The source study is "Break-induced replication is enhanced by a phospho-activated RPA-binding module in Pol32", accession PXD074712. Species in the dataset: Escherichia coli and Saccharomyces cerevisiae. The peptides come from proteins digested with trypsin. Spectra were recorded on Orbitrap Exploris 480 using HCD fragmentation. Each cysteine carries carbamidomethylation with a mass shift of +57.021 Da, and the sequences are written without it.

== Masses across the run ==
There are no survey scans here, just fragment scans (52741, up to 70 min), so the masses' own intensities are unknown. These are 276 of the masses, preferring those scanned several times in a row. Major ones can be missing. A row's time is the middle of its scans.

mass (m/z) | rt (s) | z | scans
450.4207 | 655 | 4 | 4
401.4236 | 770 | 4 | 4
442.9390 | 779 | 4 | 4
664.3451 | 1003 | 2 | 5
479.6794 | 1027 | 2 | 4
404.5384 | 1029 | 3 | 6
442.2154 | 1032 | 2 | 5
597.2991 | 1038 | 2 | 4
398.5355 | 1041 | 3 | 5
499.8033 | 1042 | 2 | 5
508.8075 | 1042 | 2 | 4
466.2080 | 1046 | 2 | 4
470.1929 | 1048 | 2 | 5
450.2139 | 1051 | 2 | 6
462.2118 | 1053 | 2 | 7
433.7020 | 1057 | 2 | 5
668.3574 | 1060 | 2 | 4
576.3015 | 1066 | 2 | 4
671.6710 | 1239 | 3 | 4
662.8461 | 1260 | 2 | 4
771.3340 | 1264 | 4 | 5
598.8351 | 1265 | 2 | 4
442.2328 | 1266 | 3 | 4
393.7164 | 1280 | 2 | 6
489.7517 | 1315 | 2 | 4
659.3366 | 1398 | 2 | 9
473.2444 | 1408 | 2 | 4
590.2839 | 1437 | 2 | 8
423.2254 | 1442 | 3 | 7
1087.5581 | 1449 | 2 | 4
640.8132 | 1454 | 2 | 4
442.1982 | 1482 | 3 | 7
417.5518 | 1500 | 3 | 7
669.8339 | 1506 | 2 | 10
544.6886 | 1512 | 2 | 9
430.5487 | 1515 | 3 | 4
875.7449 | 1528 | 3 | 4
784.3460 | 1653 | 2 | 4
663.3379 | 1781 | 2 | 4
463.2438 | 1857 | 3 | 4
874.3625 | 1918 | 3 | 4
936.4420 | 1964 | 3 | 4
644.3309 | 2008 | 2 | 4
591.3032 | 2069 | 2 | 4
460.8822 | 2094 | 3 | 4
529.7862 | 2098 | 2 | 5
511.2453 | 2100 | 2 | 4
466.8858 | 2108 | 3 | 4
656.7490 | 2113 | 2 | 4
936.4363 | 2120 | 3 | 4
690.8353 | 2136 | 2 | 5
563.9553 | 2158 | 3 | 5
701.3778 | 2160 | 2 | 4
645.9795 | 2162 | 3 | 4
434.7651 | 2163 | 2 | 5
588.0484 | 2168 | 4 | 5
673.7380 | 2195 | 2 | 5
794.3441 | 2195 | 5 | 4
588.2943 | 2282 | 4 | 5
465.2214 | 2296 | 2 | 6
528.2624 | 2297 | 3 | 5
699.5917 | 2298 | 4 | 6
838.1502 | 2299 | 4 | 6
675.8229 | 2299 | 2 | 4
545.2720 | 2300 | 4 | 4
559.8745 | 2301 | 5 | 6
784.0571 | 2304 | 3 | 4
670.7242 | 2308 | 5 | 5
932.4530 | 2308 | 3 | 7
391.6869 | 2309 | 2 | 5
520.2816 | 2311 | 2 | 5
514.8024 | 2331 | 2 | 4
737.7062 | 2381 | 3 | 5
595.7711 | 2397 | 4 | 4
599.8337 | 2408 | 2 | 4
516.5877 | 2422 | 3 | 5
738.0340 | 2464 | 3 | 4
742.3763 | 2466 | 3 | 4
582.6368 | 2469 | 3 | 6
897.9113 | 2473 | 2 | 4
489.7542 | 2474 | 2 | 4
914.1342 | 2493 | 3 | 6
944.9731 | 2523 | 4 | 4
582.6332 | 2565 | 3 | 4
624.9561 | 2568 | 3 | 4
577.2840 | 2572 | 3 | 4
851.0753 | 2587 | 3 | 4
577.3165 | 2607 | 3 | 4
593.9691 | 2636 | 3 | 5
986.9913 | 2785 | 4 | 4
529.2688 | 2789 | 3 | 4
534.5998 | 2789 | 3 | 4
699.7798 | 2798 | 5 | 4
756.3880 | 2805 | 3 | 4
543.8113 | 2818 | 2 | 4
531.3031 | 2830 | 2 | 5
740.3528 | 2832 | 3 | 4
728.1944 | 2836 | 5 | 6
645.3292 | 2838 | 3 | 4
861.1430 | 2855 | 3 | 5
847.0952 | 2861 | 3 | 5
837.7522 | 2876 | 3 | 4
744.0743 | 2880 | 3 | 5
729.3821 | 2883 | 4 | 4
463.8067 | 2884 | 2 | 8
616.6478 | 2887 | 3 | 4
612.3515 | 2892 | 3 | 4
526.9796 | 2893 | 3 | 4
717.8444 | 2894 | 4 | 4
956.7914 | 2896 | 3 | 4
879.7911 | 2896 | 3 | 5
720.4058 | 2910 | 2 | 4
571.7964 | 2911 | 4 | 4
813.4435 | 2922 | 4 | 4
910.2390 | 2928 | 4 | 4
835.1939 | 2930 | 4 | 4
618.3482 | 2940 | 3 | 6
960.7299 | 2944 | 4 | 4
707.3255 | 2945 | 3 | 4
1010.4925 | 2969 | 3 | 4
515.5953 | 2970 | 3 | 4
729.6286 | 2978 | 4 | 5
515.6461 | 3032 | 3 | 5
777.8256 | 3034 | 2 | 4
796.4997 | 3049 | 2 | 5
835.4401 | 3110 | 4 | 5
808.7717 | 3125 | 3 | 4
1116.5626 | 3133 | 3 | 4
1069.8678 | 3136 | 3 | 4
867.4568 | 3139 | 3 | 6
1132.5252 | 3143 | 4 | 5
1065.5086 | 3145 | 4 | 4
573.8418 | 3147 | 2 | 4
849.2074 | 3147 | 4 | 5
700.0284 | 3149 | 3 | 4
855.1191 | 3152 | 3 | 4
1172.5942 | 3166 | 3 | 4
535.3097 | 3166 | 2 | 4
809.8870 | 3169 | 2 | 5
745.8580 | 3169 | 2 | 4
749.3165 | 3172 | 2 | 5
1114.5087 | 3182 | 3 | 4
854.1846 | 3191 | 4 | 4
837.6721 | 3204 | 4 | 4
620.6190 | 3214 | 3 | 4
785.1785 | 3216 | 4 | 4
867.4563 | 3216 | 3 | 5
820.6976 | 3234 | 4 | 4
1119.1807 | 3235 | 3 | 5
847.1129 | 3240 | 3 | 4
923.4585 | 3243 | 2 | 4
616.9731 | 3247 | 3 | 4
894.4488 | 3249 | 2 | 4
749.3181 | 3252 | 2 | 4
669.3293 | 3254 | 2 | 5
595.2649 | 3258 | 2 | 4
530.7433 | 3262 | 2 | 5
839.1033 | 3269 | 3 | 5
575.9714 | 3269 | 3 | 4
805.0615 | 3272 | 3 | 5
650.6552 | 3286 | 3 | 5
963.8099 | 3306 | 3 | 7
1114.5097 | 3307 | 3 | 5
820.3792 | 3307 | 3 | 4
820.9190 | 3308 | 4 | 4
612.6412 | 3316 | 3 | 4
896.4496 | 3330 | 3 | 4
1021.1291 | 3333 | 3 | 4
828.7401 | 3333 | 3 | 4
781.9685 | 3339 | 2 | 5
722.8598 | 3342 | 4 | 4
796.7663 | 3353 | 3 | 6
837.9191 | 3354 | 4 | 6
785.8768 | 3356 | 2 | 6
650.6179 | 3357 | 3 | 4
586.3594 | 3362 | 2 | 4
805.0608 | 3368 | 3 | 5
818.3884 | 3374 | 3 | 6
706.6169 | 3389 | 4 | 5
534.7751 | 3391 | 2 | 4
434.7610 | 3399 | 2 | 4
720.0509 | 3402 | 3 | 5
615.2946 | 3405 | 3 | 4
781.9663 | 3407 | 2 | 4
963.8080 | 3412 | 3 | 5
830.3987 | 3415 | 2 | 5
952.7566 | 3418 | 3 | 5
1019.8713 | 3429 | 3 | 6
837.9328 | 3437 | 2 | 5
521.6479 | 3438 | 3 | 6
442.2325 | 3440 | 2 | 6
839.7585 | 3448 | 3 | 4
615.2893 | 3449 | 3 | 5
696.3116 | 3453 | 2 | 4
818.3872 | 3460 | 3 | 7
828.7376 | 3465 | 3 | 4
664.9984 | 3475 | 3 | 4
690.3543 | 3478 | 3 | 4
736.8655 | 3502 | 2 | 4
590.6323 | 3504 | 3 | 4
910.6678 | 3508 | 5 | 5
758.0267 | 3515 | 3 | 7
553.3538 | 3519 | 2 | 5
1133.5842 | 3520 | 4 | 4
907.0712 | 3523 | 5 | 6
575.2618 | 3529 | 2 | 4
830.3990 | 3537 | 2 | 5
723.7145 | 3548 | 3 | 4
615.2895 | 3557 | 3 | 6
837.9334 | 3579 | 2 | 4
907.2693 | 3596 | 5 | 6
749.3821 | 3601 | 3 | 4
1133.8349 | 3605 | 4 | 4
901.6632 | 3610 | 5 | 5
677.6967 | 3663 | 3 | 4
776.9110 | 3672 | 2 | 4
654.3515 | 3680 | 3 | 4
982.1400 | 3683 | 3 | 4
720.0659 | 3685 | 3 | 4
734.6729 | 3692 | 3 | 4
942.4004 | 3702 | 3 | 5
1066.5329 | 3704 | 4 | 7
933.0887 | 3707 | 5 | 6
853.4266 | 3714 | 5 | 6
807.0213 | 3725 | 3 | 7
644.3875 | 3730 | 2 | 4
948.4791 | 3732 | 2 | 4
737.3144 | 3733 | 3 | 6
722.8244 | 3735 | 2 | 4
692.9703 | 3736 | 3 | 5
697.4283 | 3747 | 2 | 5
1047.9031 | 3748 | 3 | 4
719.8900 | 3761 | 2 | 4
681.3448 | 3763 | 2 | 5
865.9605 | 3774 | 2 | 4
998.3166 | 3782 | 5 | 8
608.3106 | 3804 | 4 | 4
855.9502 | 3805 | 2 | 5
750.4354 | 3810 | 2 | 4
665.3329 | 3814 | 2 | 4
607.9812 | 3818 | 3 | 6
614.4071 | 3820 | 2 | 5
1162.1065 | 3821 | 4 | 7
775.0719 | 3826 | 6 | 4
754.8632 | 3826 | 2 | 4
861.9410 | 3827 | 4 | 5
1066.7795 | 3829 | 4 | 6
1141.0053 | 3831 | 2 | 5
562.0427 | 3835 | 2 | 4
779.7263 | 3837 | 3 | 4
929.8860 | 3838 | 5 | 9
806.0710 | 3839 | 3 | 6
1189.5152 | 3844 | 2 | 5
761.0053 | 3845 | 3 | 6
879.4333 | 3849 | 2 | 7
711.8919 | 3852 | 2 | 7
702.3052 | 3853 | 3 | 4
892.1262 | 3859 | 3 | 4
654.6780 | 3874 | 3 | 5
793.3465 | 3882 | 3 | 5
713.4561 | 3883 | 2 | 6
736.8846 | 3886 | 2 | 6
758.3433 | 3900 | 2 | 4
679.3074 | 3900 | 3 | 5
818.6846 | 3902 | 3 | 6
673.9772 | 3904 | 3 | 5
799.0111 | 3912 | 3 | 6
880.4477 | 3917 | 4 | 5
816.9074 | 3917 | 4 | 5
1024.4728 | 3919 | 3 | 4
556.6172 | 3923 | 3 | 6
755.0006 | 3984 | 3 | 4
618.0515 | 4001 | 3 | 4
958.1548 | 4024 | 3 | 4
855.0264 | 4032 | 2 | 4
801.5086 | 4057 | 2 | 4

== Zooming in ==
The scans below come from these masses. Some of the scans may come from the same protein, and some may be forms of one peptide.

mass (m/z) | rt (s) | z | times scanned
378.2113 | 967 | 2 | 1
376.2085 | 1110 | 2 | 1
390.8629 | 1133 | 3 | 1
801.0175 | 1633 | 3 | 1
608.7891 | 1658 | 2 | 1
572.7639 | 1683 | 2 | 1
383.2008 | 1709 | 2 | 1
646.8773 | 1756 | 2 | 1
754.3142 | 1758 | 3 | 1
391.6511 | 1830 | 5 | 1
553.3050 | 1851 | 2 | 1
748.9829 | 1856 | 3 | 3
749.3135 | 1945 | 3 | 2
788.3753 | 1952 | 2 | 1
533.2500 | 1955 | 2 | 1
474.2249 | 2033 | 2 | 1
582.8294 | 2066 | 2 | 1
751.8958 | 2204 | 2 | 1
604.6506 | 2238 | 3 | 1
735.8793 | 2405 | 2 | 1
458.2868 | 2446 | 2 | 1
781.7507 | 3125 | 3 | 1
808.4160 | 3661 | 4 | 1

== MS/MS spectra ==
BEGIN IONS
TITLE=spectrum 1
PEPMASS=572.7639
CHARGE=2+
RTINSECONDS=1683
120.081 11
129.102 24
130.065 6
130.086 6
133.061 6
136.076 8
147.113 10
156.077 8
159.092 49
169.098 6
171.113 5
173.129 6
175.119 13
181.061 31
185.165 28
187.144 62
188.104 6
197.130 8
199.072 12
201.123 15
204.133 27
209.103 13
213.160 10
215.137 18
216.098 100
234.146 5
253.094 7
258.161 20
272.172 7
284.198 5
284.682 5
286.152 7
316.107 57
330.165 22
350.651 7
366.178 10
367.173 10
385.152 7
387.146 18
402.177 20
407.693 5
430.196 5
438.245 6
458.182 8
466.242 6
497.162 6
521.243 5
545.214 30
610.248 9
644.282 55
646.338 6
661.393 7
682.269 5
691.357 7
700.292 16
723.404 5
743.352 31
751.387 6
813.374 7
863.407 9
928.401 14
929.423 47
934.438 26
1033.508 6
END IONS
Leading candidate: none found

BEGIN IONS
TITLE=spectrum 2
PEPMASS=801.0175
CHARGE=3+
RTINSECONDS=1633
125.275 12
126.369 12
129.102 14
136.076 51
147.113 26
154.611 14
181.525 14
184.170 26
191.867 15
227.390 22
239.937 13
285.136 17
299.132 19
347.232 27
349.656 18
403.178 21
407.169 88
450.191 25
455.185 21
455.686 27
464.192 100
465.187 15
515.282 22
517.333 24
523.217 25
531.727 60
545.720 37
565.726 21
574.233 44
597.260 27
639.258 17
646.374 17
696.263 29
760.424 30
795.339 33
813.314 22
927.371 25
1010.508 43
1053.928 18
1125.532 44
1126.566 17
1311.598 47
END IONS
Leading candidate: RMDGHTDNYGEDSYNEGLSLK
Reliability: 0.99
Protein: Putative lipoprotein YfiB (yfiB, P07021)
Annotation: y1-H2O 129.10 | immonium Y 136.08 | y1 147.11 | b5^2 299.13 | y3 347.23 | b6^2 349.66 | b3 403.18 | b7^2 407.17 | b8-H2O^2 455.19 | b8-NH3^2 455.69 | b8^2 464.19 | y5 517.33 | b9^2 545.72 | b10-NH3^2 565.73 | b10^2 574.23 | b5 597.26 | y6 646.37 | b12^2 696.26 | y7 760.42 | prec-NH3^3 795.34 | b8 927.37 | y9 1010.51 | y10 1125.53 | y12 1311.60

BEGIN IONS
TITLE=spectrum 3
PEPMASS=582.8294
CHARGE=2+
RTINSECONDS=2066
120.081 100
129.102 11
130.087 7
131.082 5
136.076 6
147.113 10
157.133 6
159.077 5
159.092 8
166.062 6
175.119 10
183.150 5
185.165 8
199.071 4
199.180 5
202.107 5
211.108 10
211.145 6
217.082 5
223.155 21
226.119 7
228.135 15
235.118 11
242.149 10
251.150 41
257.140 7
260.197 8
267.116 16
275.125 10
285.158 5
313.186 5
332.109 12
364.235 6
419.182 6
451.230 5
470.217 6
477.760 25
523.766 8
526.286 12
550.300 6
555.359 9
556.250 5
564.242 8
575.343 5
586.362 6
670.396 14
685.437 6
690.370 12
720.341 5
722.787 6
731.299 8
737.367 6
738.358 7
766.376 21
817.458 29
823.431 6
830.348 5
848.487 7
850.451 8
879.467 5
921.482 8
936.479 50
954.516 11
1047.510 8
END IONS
Leading candidate: LPHFDAVIPR
Reliability: 0.99
Protein: Ribosomal protein bS6--L-glutamate ligase (rimK, P0C0U5)
Annotation: immonium F 120.08 | y1 175.12 | a2 183.15 | b2 211.15 | y8^2 477.76 | y9^2 526.29 | y5 555.36 | y6 670.40 | y7 817.46 | y8 954.52

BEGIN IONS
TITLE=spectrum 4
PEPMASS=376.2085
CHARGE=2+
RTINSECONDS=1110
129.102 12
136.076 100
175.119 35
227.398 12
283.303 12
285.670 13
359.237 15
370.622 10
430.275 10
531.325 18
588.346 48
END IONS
Leading candidate: YGTAALR
Reliability: 0.99
Protein: Ribosomal protein bS6--L-glutamate ligase (rimK, P0C0U5)
Annotation: immonium Y 136.08 | y1 175.12 | y6-H2O^2 285.67 | y3 359.24 | y4 430.28 | y5 531.33 | y6 588.35

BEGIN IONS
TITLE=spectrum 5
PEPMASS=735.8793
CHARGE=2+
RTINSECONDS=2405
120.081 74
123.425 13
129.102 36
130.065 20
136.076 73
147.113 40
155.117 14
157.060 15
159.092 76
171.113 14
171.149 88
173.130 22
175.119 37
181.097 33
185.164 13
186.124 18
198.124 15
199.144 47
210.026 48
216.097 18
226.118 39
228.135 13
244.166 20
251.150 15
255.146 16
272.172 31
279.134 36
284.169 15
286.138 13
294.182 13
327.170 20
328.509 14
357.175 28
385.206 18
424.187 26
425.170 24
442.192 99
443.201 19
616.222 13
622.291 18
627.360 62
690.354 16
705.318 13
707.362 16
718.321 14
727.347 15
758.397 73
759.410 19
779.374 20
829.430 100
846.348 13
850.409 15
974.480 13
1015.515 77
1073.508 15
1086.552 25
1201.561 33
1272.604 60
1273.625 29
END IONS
Leading candidate: VVADAWAMGGQIPR
Reliability: 0.99
Protein: Putative lipoprotein YfiB (yfiB, P07021)
Annotation: immonium W 159.09 | int VA 171.11 | a2 171.15 | y1 175.12 | b2 199.14 | y2-NH3 255.15 | y2 272.17 | int VAD 286.14 | int VADA 357.18 | b4 385.21 | y6 627.36 | y7 758.40 | y8 829.43 | y9 1015.52 | y10 1086.55 | y11 1201.56 | y12 1272.60

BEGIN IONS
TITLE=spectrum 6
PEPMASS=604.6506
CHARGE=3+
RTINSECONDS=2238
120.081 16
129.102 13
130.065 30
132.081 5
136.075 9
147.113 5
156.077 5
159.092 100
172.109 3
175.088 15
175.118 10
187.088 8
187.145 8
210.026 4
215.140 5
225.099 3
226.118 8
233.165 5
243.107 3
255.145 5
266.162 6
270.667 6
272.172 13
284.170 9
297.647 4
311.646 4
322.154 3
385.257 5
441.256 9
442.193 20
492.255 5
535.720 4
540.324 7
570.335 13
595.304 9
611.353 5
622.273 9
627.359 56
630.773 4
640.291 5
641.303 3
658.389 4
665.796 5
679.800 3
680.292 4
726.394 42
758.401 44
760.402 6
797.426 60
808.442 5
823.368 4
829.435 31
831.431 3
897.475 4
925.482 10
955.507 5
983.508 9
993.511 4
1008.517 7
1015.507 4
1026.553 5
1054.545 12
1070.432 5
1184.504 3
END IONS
Compared with scan 5, the neutral mass is about 341.19 Da heavier. Shared peaks include that scan's y1, y2, y6, y7, y8 and y9. Shifted by that mass: that scan's b2 to 540.32 (b5 here), b4 to 726.39 (b7 here).
Leading candidate: RANVVADAWAMGGQIPR
Reliability: 0.99
Protein: Putative lipoprotein YfiB (yfiB, P07021)
Annotation: immonium W 159.09 | y1 175.12 | int GGQ 243.11 | y2-NH3 255.15 | b5^2 270.67 | y2 272.17 | y3 385.26 | b4 441.26 | b9^2 492.26 | b5 540.32 | y5 570.34 | b6 611.35 | y6 627.36 | b13-H2O^2 641.30 | b7 726.39 | y7 758.40 | b8 797.43 | y8 829.44 | a9 955.51 | b9 983.51 | y9 1015.51 | a10 1026.55 | b10 1054.55

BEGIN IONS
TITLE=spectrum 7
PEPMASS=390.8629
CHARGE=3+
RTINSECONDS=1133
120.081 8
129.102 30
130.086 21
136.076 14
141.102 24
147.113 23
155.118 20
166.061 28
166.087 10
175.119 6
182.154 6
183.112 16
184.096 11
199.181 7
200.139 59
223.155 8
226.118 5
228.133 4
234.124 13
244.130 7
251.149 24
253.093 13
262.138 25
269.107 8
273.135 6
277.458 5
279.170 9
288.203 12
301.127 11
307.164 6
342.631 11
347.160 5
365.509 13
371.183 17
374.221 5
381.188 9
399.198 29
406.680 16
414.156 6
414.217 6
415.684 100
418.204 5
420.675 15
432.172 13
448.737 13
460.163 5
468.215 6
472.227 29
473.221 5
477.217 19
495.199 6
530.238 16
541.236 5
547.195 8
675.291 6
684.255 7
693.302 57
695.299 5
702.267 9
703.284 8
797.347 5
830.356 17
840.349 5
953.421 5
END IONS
Leading candidate: NIIHYMHDK
Reliability: 0.99
Protein: Formate acetyltransferase 1 (pflB, P09373) (or a close relative)
Annotation: y1-H2O 129.10 | y1-NH3 130.09 | immonium Y 136.08 | y1 147.11 | a2 200.14 | int IH-CO 223.16 | b2 228.13 | y2-H2O 244.13 | int IH 251.15 | int HD 253.09 | y2 262.14 | int MH 269.11 | int HY-CO 273.14 | y6^3 277.46 | int HY 301.13 | y5^2 347.16 | y3-H2O 381.19 | y3 399.20 | y6-H2O^2 406.68 | y6^2 415.68 | int HYM 432.17 | y7^2 472.23 | y4 530.24 | int YMHD 547.20 | y5-H2O 675.29 | y5 693.30 | y6 830.36

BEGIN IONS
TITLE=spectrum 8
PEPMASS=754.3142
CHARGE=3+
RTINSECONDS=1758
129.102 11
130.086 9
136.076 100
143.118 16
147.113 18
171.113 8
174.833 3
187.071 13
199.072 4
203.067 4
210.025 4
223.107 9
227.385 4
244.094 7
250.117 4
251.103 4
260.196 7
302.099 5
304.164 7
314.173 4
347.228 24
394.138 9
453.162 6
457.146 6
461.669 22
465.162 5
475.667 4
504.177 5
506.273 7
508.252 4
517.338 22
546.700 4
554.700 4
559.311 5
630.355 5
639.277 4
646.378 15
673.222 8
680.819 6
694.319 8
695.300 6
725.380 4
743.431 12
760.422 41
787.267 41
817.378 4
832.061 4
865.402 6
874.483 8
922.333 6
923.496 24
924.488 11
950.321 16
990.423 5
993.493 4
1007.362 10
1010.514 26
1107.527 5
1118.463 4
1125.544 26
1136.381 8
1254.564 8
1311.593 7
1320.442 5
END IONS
Against scan 2, this peptide measures about 140.11 Da lighter. Recurring here: that scan's y1, y3, y5, y6, y7, y9, y10 and y12. Shifted by that mass, divided by the ion's charge: scan 2's b5 to 457.15 (b4 here), b8 to 787.27 (b7 here), b8^2 to 394.14 (b7^2 here), b9^2 to 475.67 (b8^2 here), b10^2 to 504.18 (b9^2 here).
Leading candidate: M[Oxidation]DGHTDNYGEDSYNEGLSLK
Reliability: 0.98
Protein: Putative lipoprotein YfiB (yfiB, P07021)
Annotation: y1-H2O 129.10 | y1-NH3 130.09 | immonium Y 136.08 | int GL-CO 143.12 | y1 147.11 | int GL 171.11 | int GE 187.07 | b2-CH4SO 199.07 | int DS 203.07 | int SY-CO 223.11 | int NE 244.09 | int SY 251.10 | y2 260.20 | int GED 302.10 | y3 347.23 | b7^2 394.14 | b4 457.15 | int YGED 465.16 | b8^2 475.67 | b9^2 504.18 | y5 517.34 | y6 646.38 | b6 673.22 | y7 760.42 | b7 787.27 | a8 922.33 | y8 923.50 | b8 950.32 | y9-NH3 993.49 | b9 1007.36 | y9 1010.51 | y10-H2O 1107.53 | y10 1125.54 | b10 1136.38 | y11 1254.56 | y12 1311.59 | b12-H2O 1320.44

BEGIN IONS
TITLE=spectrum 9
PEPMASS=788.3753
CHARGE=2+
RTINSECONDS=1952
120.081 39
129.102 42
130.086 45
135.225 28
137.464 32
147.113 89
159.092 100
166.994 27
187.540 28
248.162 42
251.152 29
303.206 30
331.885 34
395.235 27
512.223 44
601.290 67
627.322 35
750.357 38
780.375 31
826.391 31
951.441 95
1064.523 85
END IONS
Leading candidate: STWHLNSPEEFTK
Reliability: 0.99
Protein: Hydrogenase-2 large chain (hybC, P0ACE1)
Annotation: immonium F 120.08 | y1-H2O 129.10 | y1-NH3 130.09 | y1 147.11 | immonium W 159.09 | y2 248.16 | int HL 251.15 | y3 395.24 | b4 512.22 | y10^2 601.29 | y6 750.36 | b7 826.39 | y8 951.44 | y9 1064.52

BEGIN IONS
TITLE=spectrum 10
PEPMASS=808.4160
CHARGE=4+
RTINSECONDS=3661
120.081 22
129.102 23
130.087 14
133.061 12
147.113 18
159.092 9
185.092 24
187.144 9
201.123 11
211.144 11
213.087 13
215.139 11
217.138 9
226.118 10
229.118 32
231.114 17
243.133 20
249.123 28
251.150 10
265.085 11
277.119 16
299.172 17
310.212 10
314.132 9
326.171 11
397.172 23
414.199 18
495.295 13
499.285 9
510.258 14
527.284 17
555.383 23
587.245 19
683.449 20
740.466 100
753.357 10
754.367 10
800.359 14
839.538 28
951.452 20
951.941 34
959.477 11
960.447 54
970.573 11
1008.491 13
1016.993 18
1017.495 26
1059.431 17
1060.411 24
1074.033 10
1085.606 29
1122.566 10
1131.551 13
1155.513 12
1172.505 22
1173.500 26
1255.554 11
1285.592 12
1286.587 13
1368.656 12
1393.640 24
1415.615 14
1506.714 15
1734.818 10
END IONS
Leading candidate: QGIDLPVTGIAHSPDDTSDLIDMVGGAPLVVK
Reliability: 0.90
Protein: Ribosomal protein bS6--L-glutamate ligase (rimK, P0C0U5)
Annotation: y1-H2O 129.10 | y1-NH3 130.09 | y1 147.11 | int SP 185.09 | int VT 201.12 | int LP 211.14 | int PD 213.09 | int GAP 226.12 | int ID 229.12 | int MV 231.11 | b3 299.17 | int LPV 310.21 | int DLP 326.17 | b4-NH3 397.17 | b4 414.20 | a5 499.29 | b5-NH3 510.26 | b5 527.28 | y5 555.38 | y7 683.45 | y8 740.47 | y9 839.54 | b19-H2O^2 951.45 | b19-NH3^2 951.94 | b19^2 960.45 | y10 970.57 | b20-NH3^2 1008.49 | b20^2 1016.99 | b20^2 isotope 1017.50 | y11 1085.61

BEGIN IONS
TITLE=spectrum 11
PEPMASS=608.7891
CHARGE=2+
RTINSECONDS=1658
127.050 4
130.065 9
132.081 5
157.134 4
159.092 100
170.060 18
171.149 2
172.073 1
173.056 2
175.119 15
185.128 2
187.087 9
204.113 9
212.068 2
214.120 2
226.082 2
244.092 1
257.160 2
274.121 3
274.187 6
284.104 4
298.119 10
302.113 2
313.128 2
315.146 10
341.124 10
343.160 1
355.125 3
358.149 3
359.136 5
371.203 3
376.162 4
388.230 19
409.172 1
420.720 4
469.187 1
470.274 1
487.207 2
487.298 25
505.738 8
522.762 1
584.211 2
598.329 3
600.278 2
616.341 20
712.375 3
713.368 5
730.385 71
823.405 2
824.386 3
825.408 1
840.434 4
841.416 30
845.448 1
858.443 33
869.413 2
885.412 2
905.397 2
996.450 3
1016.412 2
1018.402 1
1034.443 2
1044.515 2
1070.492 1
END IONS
Leading candidate: GDWQNEVNVR
Reliability: 0.99
Protein: Formate acetyltransferase 1 (pflB, P09373)
Annotation: immonium W 159.09 | b2 173.06 | y1 175.12 | int VN 214.12 | int NE-H2O 226.08 | int NE 244.09 | y2-NH3 257.16 | int DW-CO 274.12 | y2 274.19 | int DW 302.11 | int WQ 315.15 | b3-H2O 341.12 | int NEV 343.16 | b3 359.14 | y3-NH3 371.20 | y3 388.23 | y7-H2O^2 420.72 | b4-H2O 469.19 | y4-NH3 470.27 | y4 487.30 | y8^2 522.76 | b5-NH3 584.21 | y5-H2O 598.33 | prec-NH3^2 600.28 | y5 616.34 | y6-H2O 712.38 | y6 730.39 | y7-H2O 840.43 | y7-NH3 841.42 | y7 858.44 | y8 1044.52

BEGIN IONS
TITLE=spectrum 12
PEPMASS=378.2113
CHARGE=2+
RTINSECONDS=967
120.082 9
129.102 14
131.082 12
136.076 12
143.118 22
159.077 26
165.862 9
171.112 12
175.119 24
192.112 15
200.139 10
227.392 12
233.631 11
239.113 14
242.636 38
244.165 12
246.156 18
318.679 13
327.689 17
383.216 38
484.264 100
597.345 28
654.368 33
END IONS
Leading candidate: TGLTHAR
Reliability: 0.99
Protein: Putative lipoprotein YfiB (yfiB, P07021)
Annotation: a2 131.08 | int GL-CO 143.12 | b2 159.08 | int GL 171.11 | y1 175.12 | y4-H2O^2 233.63 | int TH 239.11 | y4^2 242.64 | a3 244.17 | y2 246.16 | y6^2 327.69 | y3 383.22 | y4 484.26 | y5 597.35 | y6 654.37

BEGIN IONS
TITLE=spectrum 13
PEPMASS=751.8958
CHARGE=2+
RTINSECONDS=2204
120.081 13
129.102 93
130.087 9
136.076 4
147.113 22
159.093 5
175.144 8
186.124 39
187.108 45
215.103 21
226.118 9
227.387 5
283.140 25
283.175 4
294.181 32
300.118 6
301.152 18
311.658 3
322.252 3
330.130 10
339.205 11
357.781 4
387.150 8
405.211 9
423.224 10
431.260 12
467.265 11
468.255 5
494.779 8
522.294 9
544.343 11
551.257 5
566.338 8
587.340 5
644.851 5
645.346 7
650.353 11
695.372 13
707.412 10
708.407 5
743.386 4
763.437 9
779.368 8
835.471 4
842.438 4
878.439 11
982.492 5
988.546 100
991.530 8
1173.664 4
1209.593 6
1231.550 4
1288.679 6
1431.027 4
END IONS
Leading candidate: DVDGKPQIQVEFK
Reliability: 0.99
Protein: Heat shock protein SSA1 (SSA1, P10591, Saccharomyces cerevisiae) (or a close relative)
Annotation: immonium F 120.08 | y1-H2O 129.10 | y1-NH3 130.09 | y1 147.11 | int GK 186.12 | a2 187.11 | b2 215.10 | int PQ 226.12 | int GKP 283.18 | y2 294.18 | int DGK 301.15 | b3 330.13 | int PQI 339.21 | b4 387.15 | y3-H2O 405.21 | y3 423.22 | int PQIQ 467.27 | y8^2 494.78 | y4 522.29 | y10^2 587.34 | y11^2 644.85 | y5 650.35 | int PQIQVE 695.37 | prec-NH3^2 743.39 | y6 763.44 | y8 988.55 | y10 1173.66 | y11 1288.68

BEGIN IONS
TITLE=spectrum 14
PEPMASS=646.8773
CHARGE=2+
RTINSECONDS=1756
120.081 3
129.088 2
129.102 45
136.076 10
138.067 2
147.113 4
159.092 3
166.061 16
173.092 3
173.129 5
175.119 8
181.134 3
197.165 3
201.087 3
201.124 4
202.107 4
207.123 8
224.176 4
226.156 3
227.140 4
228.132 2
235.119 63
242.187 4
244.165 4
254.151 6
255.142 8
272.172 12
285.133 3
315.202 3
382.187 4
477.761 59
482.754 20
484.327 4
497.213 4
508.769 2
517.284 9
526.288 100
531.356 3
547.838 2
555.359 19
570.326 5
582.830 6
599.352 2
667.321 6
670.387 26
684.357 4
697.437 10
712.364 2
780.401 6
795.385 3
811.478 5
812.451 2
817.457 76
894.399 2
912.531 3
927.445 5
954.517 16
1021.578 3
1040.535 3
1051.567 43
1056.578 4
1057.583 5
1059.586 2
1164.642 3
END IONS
Compared with scan 3, the neutral mass is about 128.10 Da heavier. Shared peaks include scan 3's y1, y5, y6, y7, y8, y8^2 and y9^2.
Leading candidate: KLPHFDAVIPR
Reliability: 0.99
Protein: Ribosomal protein bS6--L-glutamate ligase (rimK, P0C0U5)
Annotation: immonium F 120.08 | y1 175.12 | int PH-CO 207.12 | b2-H2O 224.18 | int PH 235.12 | b2 242.19 | y2-NH3 255.14 | y2 272.17 | int HF 285.13 | int PHF 382.19 | y8^2 477.76 | y4 484.33 | int PHFD 497.21 | y9-H2O^2 517.28 | y9^2 526.29 | y5 555.36 | y10^2 582.83 | int PHFDAV 667.32 | y6 670.39 | y7 817.46 | y8 954.52 | b9 1021.58 | y9 1051.57 | y10 1164.64
Probably mixed in: AYGSTNPINVVR (2+), giving y6 697.44 | y7 811.48 | y8 912.53 | y10 1056.58

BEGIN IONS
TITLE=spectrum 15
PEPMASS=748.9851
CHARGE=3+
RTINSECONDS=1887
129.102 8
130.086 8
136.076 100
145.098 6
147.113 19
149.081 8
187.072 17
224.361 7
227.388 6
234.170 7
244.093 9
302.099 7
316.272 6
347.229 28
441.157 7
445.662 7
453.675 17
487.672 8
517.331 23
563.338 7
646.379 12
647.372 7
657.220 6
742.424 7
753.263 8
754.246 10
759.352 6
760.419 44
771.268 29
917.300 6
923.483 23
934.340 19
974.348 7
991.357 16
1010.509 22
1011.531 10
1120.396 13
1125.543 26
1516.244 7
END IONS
Compared with scan 8, this peptide measures about 15.99 Da lighter. Shared peaks include that scan's y1, y3, y5, y6, y7, y8, y9 and y10. Moved by the same mass: scan 8's b4 to 441.16, b6 to 657.22, b7 to 771.27, b8 to 934.34, b9 to 991.36.
Leading candidate: MDGHTDNYGEDSYNEGLSLK
Reliability: 0.99
Protein: Putative lipoprotein YfiB (yfiB, P07021)
Annotation: y1-H2O 129.10 | y1-NH3 130.09 | immonium Y 136.08 | y1 147.11 | int GE 187.07 | int NE 244.09 | int GED 302.10 | y3 347.23 | b4 441.16 | b9-NH3^2 487.67 | y5 517.33 | y6 646.38 | b6 657.22 | y7-H2O 742.42 | b7-H2O 753.26 | b7-NH3 754.25 | y7 760.42 | b7 771.27 | b8-NH3 917.30 | y8 923.48 | b8 934.34 | b9-NH3 974.35 | b9 991.36 | y9 1010.51 | b10 1120.40 | y10 1125.54

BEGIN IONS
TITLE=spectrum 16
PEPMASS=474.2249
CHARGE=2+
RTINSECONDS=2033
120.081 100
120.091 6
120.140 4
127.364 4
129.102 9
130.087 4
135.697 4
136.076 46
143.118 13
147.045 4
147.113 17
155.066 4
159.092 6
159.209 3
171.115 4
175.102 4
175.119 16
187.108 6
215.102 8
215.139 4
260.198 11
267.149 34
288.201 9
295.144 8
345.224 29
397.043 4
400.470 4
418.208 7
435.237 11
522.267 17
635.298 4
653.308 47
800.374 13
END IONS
Leading candidate: FFMSPYR
Reliability: 0.99
Protein: Isochorismate synthase EntC (entC, P0AEJ3)
Annotation: immonium F 120.08 | immonium Y 136.08 | y1 175.12 | a2 267.15 | b2 295.14 | y3-NH3 418.21 | y3 435.24 | y4 522.27 | y5-H2O 635.30 | y5 653.31 | y6 800.37

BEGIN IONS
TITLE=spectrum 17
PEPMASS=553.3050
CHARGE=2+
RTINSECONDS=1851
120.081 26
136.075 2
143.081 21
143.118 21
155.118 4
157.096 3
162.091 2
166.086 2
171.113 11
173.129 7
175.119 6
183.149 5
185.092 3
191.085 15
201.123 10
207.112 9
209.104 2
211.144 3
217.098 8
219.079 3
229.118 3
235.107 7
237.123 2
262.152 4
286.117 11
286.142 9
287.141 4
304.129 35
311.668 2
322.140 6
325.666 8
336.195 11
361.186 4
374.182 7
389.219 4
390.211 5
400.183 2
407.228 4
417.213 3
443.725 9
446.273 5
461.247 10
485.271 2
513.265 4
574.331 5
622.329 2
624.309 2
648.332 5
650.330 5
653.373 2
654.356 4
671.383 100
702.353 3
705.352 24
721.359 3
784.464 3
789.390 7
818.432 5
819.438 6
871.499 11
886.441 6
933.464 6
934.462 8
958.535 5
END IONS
Leading candidate: FSSIPLAGSAR
Reliability: 0.99
Protein: Isochorismate synthase EntC (entC, P0AEJ3)
Annotation: immonium F 120.08 | int SI-CO 173.13 | y1 175.12 | int IP-CO 183.15 | int SI 201.12 | a2 207.11 | int IP 211.14 | b2-H2O 217.10 | b2 235.11 | b3-H2O 304.13 | b3 322.14 | y7^2 336.20 | y4 390.21 | b4-H2O 417.21 | y5 461.25 | y6 574.33 | y7-H2O 653.37 | y7-NH3 654.36 | y7 671.38 | y8 784.46 | y9 871.50 | y10 958.54

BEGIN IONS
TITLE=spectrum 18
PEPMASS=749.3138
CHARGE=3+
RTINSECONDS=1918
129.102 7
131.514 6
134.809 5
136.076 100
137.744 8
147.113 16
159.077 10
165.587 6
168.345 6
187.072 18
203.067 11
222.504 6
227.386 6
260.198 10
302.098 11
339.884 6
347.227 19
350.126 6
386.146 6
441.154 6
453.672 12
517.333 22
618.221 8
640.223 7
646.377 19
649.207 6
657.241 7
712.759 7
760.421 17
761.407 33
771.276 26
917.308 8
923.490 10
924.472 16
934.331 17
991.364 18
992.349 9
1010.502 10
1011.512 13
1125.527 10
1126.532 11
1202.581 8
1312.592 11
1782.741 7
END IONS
Against scan 15, the neutral mass is about 0.99 Da heavier. Shared peaks include that scan's b4, b7, b8, b9, y1, y3, y5 and y6. Moved by the same mass: that scan's y7 to 761.41, y8 to 924.47, y9 to 1011.51, y10 to 1126.53.
Leading candidate: MDGHTDNYGEDSYN[Deamidated]EGLSLK
Reliability: 0.95
Protein: Putative lipoprotein YfiB (yfiB, P07021)
Annotation: y1-H2O 129.10 | immonium Y 136.08 | y1 147.11 | int GE-CO 159.08 | int GE 187.07 | int DS 203.07 | y2 260.20 | int GED 302.10 | y3 347.23 | b7^2 386.15 | b4 441.15 | y5 517.33 | b11^2 618.22 | y6 646.38 | b6 657.24 | y7 761.41 | b7 771.28 | b8-NH3 917.31 | y8 924.47 | b8 934.33 | b9 991.36 | y9 1011.51 | y10 1126.53 | y12 1312.59

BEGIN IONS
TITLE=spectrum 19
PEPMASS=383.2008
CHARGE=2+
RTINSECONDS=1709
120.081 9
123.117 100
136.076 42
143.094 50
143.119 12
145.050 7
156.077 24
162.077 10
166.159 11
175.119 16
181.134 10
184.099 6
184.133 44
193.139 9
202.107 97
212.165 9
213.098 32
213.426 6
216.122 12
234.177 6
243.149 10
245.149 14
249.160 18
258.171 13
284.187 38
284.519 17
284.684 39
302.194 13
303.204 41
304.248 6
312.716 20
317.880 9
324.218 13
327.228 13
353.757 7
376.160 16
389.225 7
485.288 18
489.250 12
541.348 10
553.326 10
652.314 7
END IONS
Leading candidate: no reliable match

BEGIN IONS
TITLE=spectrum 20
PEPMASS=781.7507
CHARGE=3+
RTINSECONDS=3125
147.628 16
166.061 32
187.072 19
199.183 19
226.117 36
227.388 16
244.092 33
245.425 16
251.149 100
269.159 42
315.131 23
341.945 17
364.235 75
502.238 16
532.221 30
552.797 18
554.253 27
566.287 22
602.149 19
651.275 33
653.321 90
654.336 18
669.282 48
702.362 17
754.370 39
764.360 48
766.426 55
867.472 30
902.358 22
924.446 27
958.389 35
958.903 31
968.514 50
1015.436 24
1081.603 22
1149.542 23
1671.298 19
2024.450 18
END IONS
Leading candidate: SSELHVPSSPQLITTPTLWHL
Reliability: 0.90
Protein: Isochorismate synthase EntC (entC, P0AEJ3)
Annotation: y2-H2O 251.15 | y2 269.16 | b10-H2O^2 502.24 | b5 554.25 | b6 653.32 | y6 766.43 | y7 867.47 | b9 924.45 | y8 968.51 | y9 1081.60 | b11 1149.54

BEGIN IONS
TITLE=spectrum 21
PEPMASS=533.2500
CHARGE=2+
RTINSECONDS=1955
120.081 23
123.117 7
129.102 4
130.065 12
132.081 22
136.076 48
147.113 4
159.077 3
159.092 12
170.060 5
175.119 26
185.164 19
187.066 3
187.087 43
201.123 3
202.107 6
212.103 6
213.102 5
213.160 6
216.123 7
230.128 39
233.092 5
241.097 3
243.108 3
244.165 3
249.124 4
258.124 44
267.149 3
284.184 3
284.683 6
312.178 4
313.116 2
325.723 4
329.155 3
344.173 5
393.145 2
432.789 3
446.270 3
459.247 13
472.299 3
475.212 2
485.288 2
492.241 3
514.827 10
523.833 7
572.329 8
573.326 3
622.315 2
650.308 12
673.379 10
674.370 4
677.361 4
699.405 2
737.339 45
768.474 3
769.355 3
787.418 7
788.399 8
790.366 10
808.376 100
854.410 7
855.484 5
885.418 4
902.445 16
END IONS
Leading candidate: AWASGTMWR
Reliability: 0.99
Protein: Hydrogenase-2 large chain (hybC, P0ACE1)
Annotation: int AS 159.08 | immonium W 159.09 | y1 175.12 | a2 230.13 | b2 258.12 | y2-NH3 344.17 | y3-NH3 475.21 | y3 492.24 | y5 650.31 | y6 737.34 | y7-H2O 790.37 | y7 808.38

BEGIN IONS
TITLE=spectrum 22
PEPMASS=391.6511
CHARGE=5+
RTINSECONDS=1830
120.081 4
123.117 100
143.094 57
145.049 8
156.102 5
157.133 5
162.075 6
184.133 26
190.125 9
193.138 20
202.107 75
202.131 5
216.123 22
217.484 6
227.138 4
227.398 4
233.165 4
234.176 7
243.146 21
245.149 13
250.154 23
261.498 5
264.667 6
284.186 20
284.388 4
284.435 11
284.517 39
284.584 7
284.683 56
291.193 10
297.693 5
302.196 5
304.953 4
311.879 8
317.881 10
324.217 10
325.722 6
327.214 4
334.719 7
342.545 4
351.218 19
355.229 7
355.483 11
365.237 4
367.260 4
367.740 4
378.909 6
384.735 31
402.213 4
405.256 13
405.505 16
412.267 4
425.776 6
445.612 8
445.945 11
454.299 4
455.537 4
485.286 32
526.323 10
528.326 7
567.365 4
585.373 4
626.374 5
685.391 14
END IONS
Leading candidate: no reliable match

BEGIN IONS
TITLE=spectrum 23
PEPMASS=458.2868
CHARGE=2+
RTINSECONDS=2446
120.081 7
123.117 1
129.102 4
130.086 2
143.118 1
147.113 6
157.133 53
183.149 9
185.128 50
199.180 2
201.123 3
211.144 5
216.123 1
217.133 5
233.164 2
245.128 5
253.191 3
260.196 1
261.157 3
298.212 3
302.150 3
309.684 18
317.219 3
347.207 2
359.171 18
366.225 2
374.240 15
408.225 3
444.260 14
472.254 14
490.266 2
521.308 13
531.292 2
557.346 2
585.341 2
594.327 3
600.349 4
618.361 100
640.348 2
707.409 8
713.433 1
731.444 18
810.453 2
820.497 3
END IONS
Leading candidate: ALIPFGGIK
Reliability: 0.99
Protein: Formate acetyltransferase 1 (pflB, P09373)
Annotation: immonium F 120.08 | y1-H2O 129.10 | y1-NH3 130.09 | y1 147.11 | a2 157.13 | int IP-CO 183.15 | b2 185.13 | int IP 211.14 | int PF-CO 217.13 | int PF 245.13 | y2 260.20 | y5^2 261.16 | b3 298.21 | int PFG 302.15 | y6^2 309.68 | y3 317.22 | int PFGG 359.17 | y7^2 366.23 | y4 374.24 | int PFGGI 472.25 | y5 521.31 | y6 618.36 | y7 731.44

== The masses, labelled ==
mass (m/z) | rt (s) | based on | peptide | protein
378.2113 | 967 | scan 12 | TGLTHAR | yfiB
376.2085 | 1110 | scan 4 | YGTAALR | rimK
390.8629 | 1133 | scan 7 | NIIHYMHDK | pflB (or a close relative)
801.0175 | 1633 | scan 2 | RMDGHTDNYGEDSYNEGLSLK | yfiB
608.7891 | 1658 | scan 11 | GDWQNEVNVR | pflB
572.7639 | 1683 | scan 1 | unlabelled | -
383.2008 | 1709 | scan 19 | unlabelled | -
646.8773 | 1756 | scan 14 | KLPHFDAVIPR | rimK
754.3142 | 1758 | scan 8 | M[Oxidation]DGHTDNYGEDSYNEGLSLK | yfiB
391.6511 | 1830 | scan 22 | unlabelled | -
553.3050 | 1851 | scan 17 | FSSIPLAGSAR | entC
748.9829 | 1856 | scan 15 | MDGHTDNYGEDSYNEGLSLK | yfiB
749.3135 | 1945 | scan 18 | MDGHTDNYGEDSYN[Deamidated]EGLSLK | yfiB
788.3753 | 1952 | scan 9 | STWHLNSPEEFTK | hybC
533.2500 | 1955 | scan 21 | AWASGTMWR | hybC
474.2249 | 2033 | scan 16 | FFMSPYR | entC
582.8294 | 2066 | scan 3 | LPHFDAVIPR | rimK
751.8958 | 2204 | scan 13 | DVDGKPQIQVEFK | SSA1 (or a close relative)
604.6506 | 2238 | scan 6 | RANVVADAWAMGGQIPR | yfiB
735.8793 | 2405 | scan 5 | VVADAWAMGGQIPR | yfiB
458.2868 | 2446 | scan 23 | ALIPFGGIK | pflB
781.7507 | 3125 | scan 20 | SSELHVPSSPQLITTPTLWHL | entC
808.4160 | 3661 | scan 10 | QGIDLPVTGIAHSPDDTSDLIDMVGGAPLVVK | rimK

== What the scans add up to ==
- Scans 2, 5, 6, 8, 12, 15 and 18: 5 peptides of Putative lipoprotein YfiB (yfiB, P07021). These scans cover residues 81-124 of its 160 residues.
- Scans 3, 4, 10 and 14: 4 peptides of Ribosomal protein bS6--L-glutamate ligase (rimK, P0C0U5). These scans cover residues 54-64, 72-78 and 110-141 of its 300 residues.
- Scans 7, 11 and 23: 3 peptides of Formate acetyltransferase 1 (pflB, P09373). These scans cover residues 18-27, 109-117 and 496-504 of its 760 residues. 1 of the peptides could also come from a close relative.
- Scans 9 and 21: 2 peptides of Hydrogenase-2 large chain (hybC, P0ACE1). These scans cover residues 31-39 and 138-150 of its 567 residues.
- Scans 16, 17 and 20: 3 peptides of Isochorismate synthase EntC (entC, P0AEJ3). These scans cover residues 22-28, 207-217 and 257-277 of its 391 residues.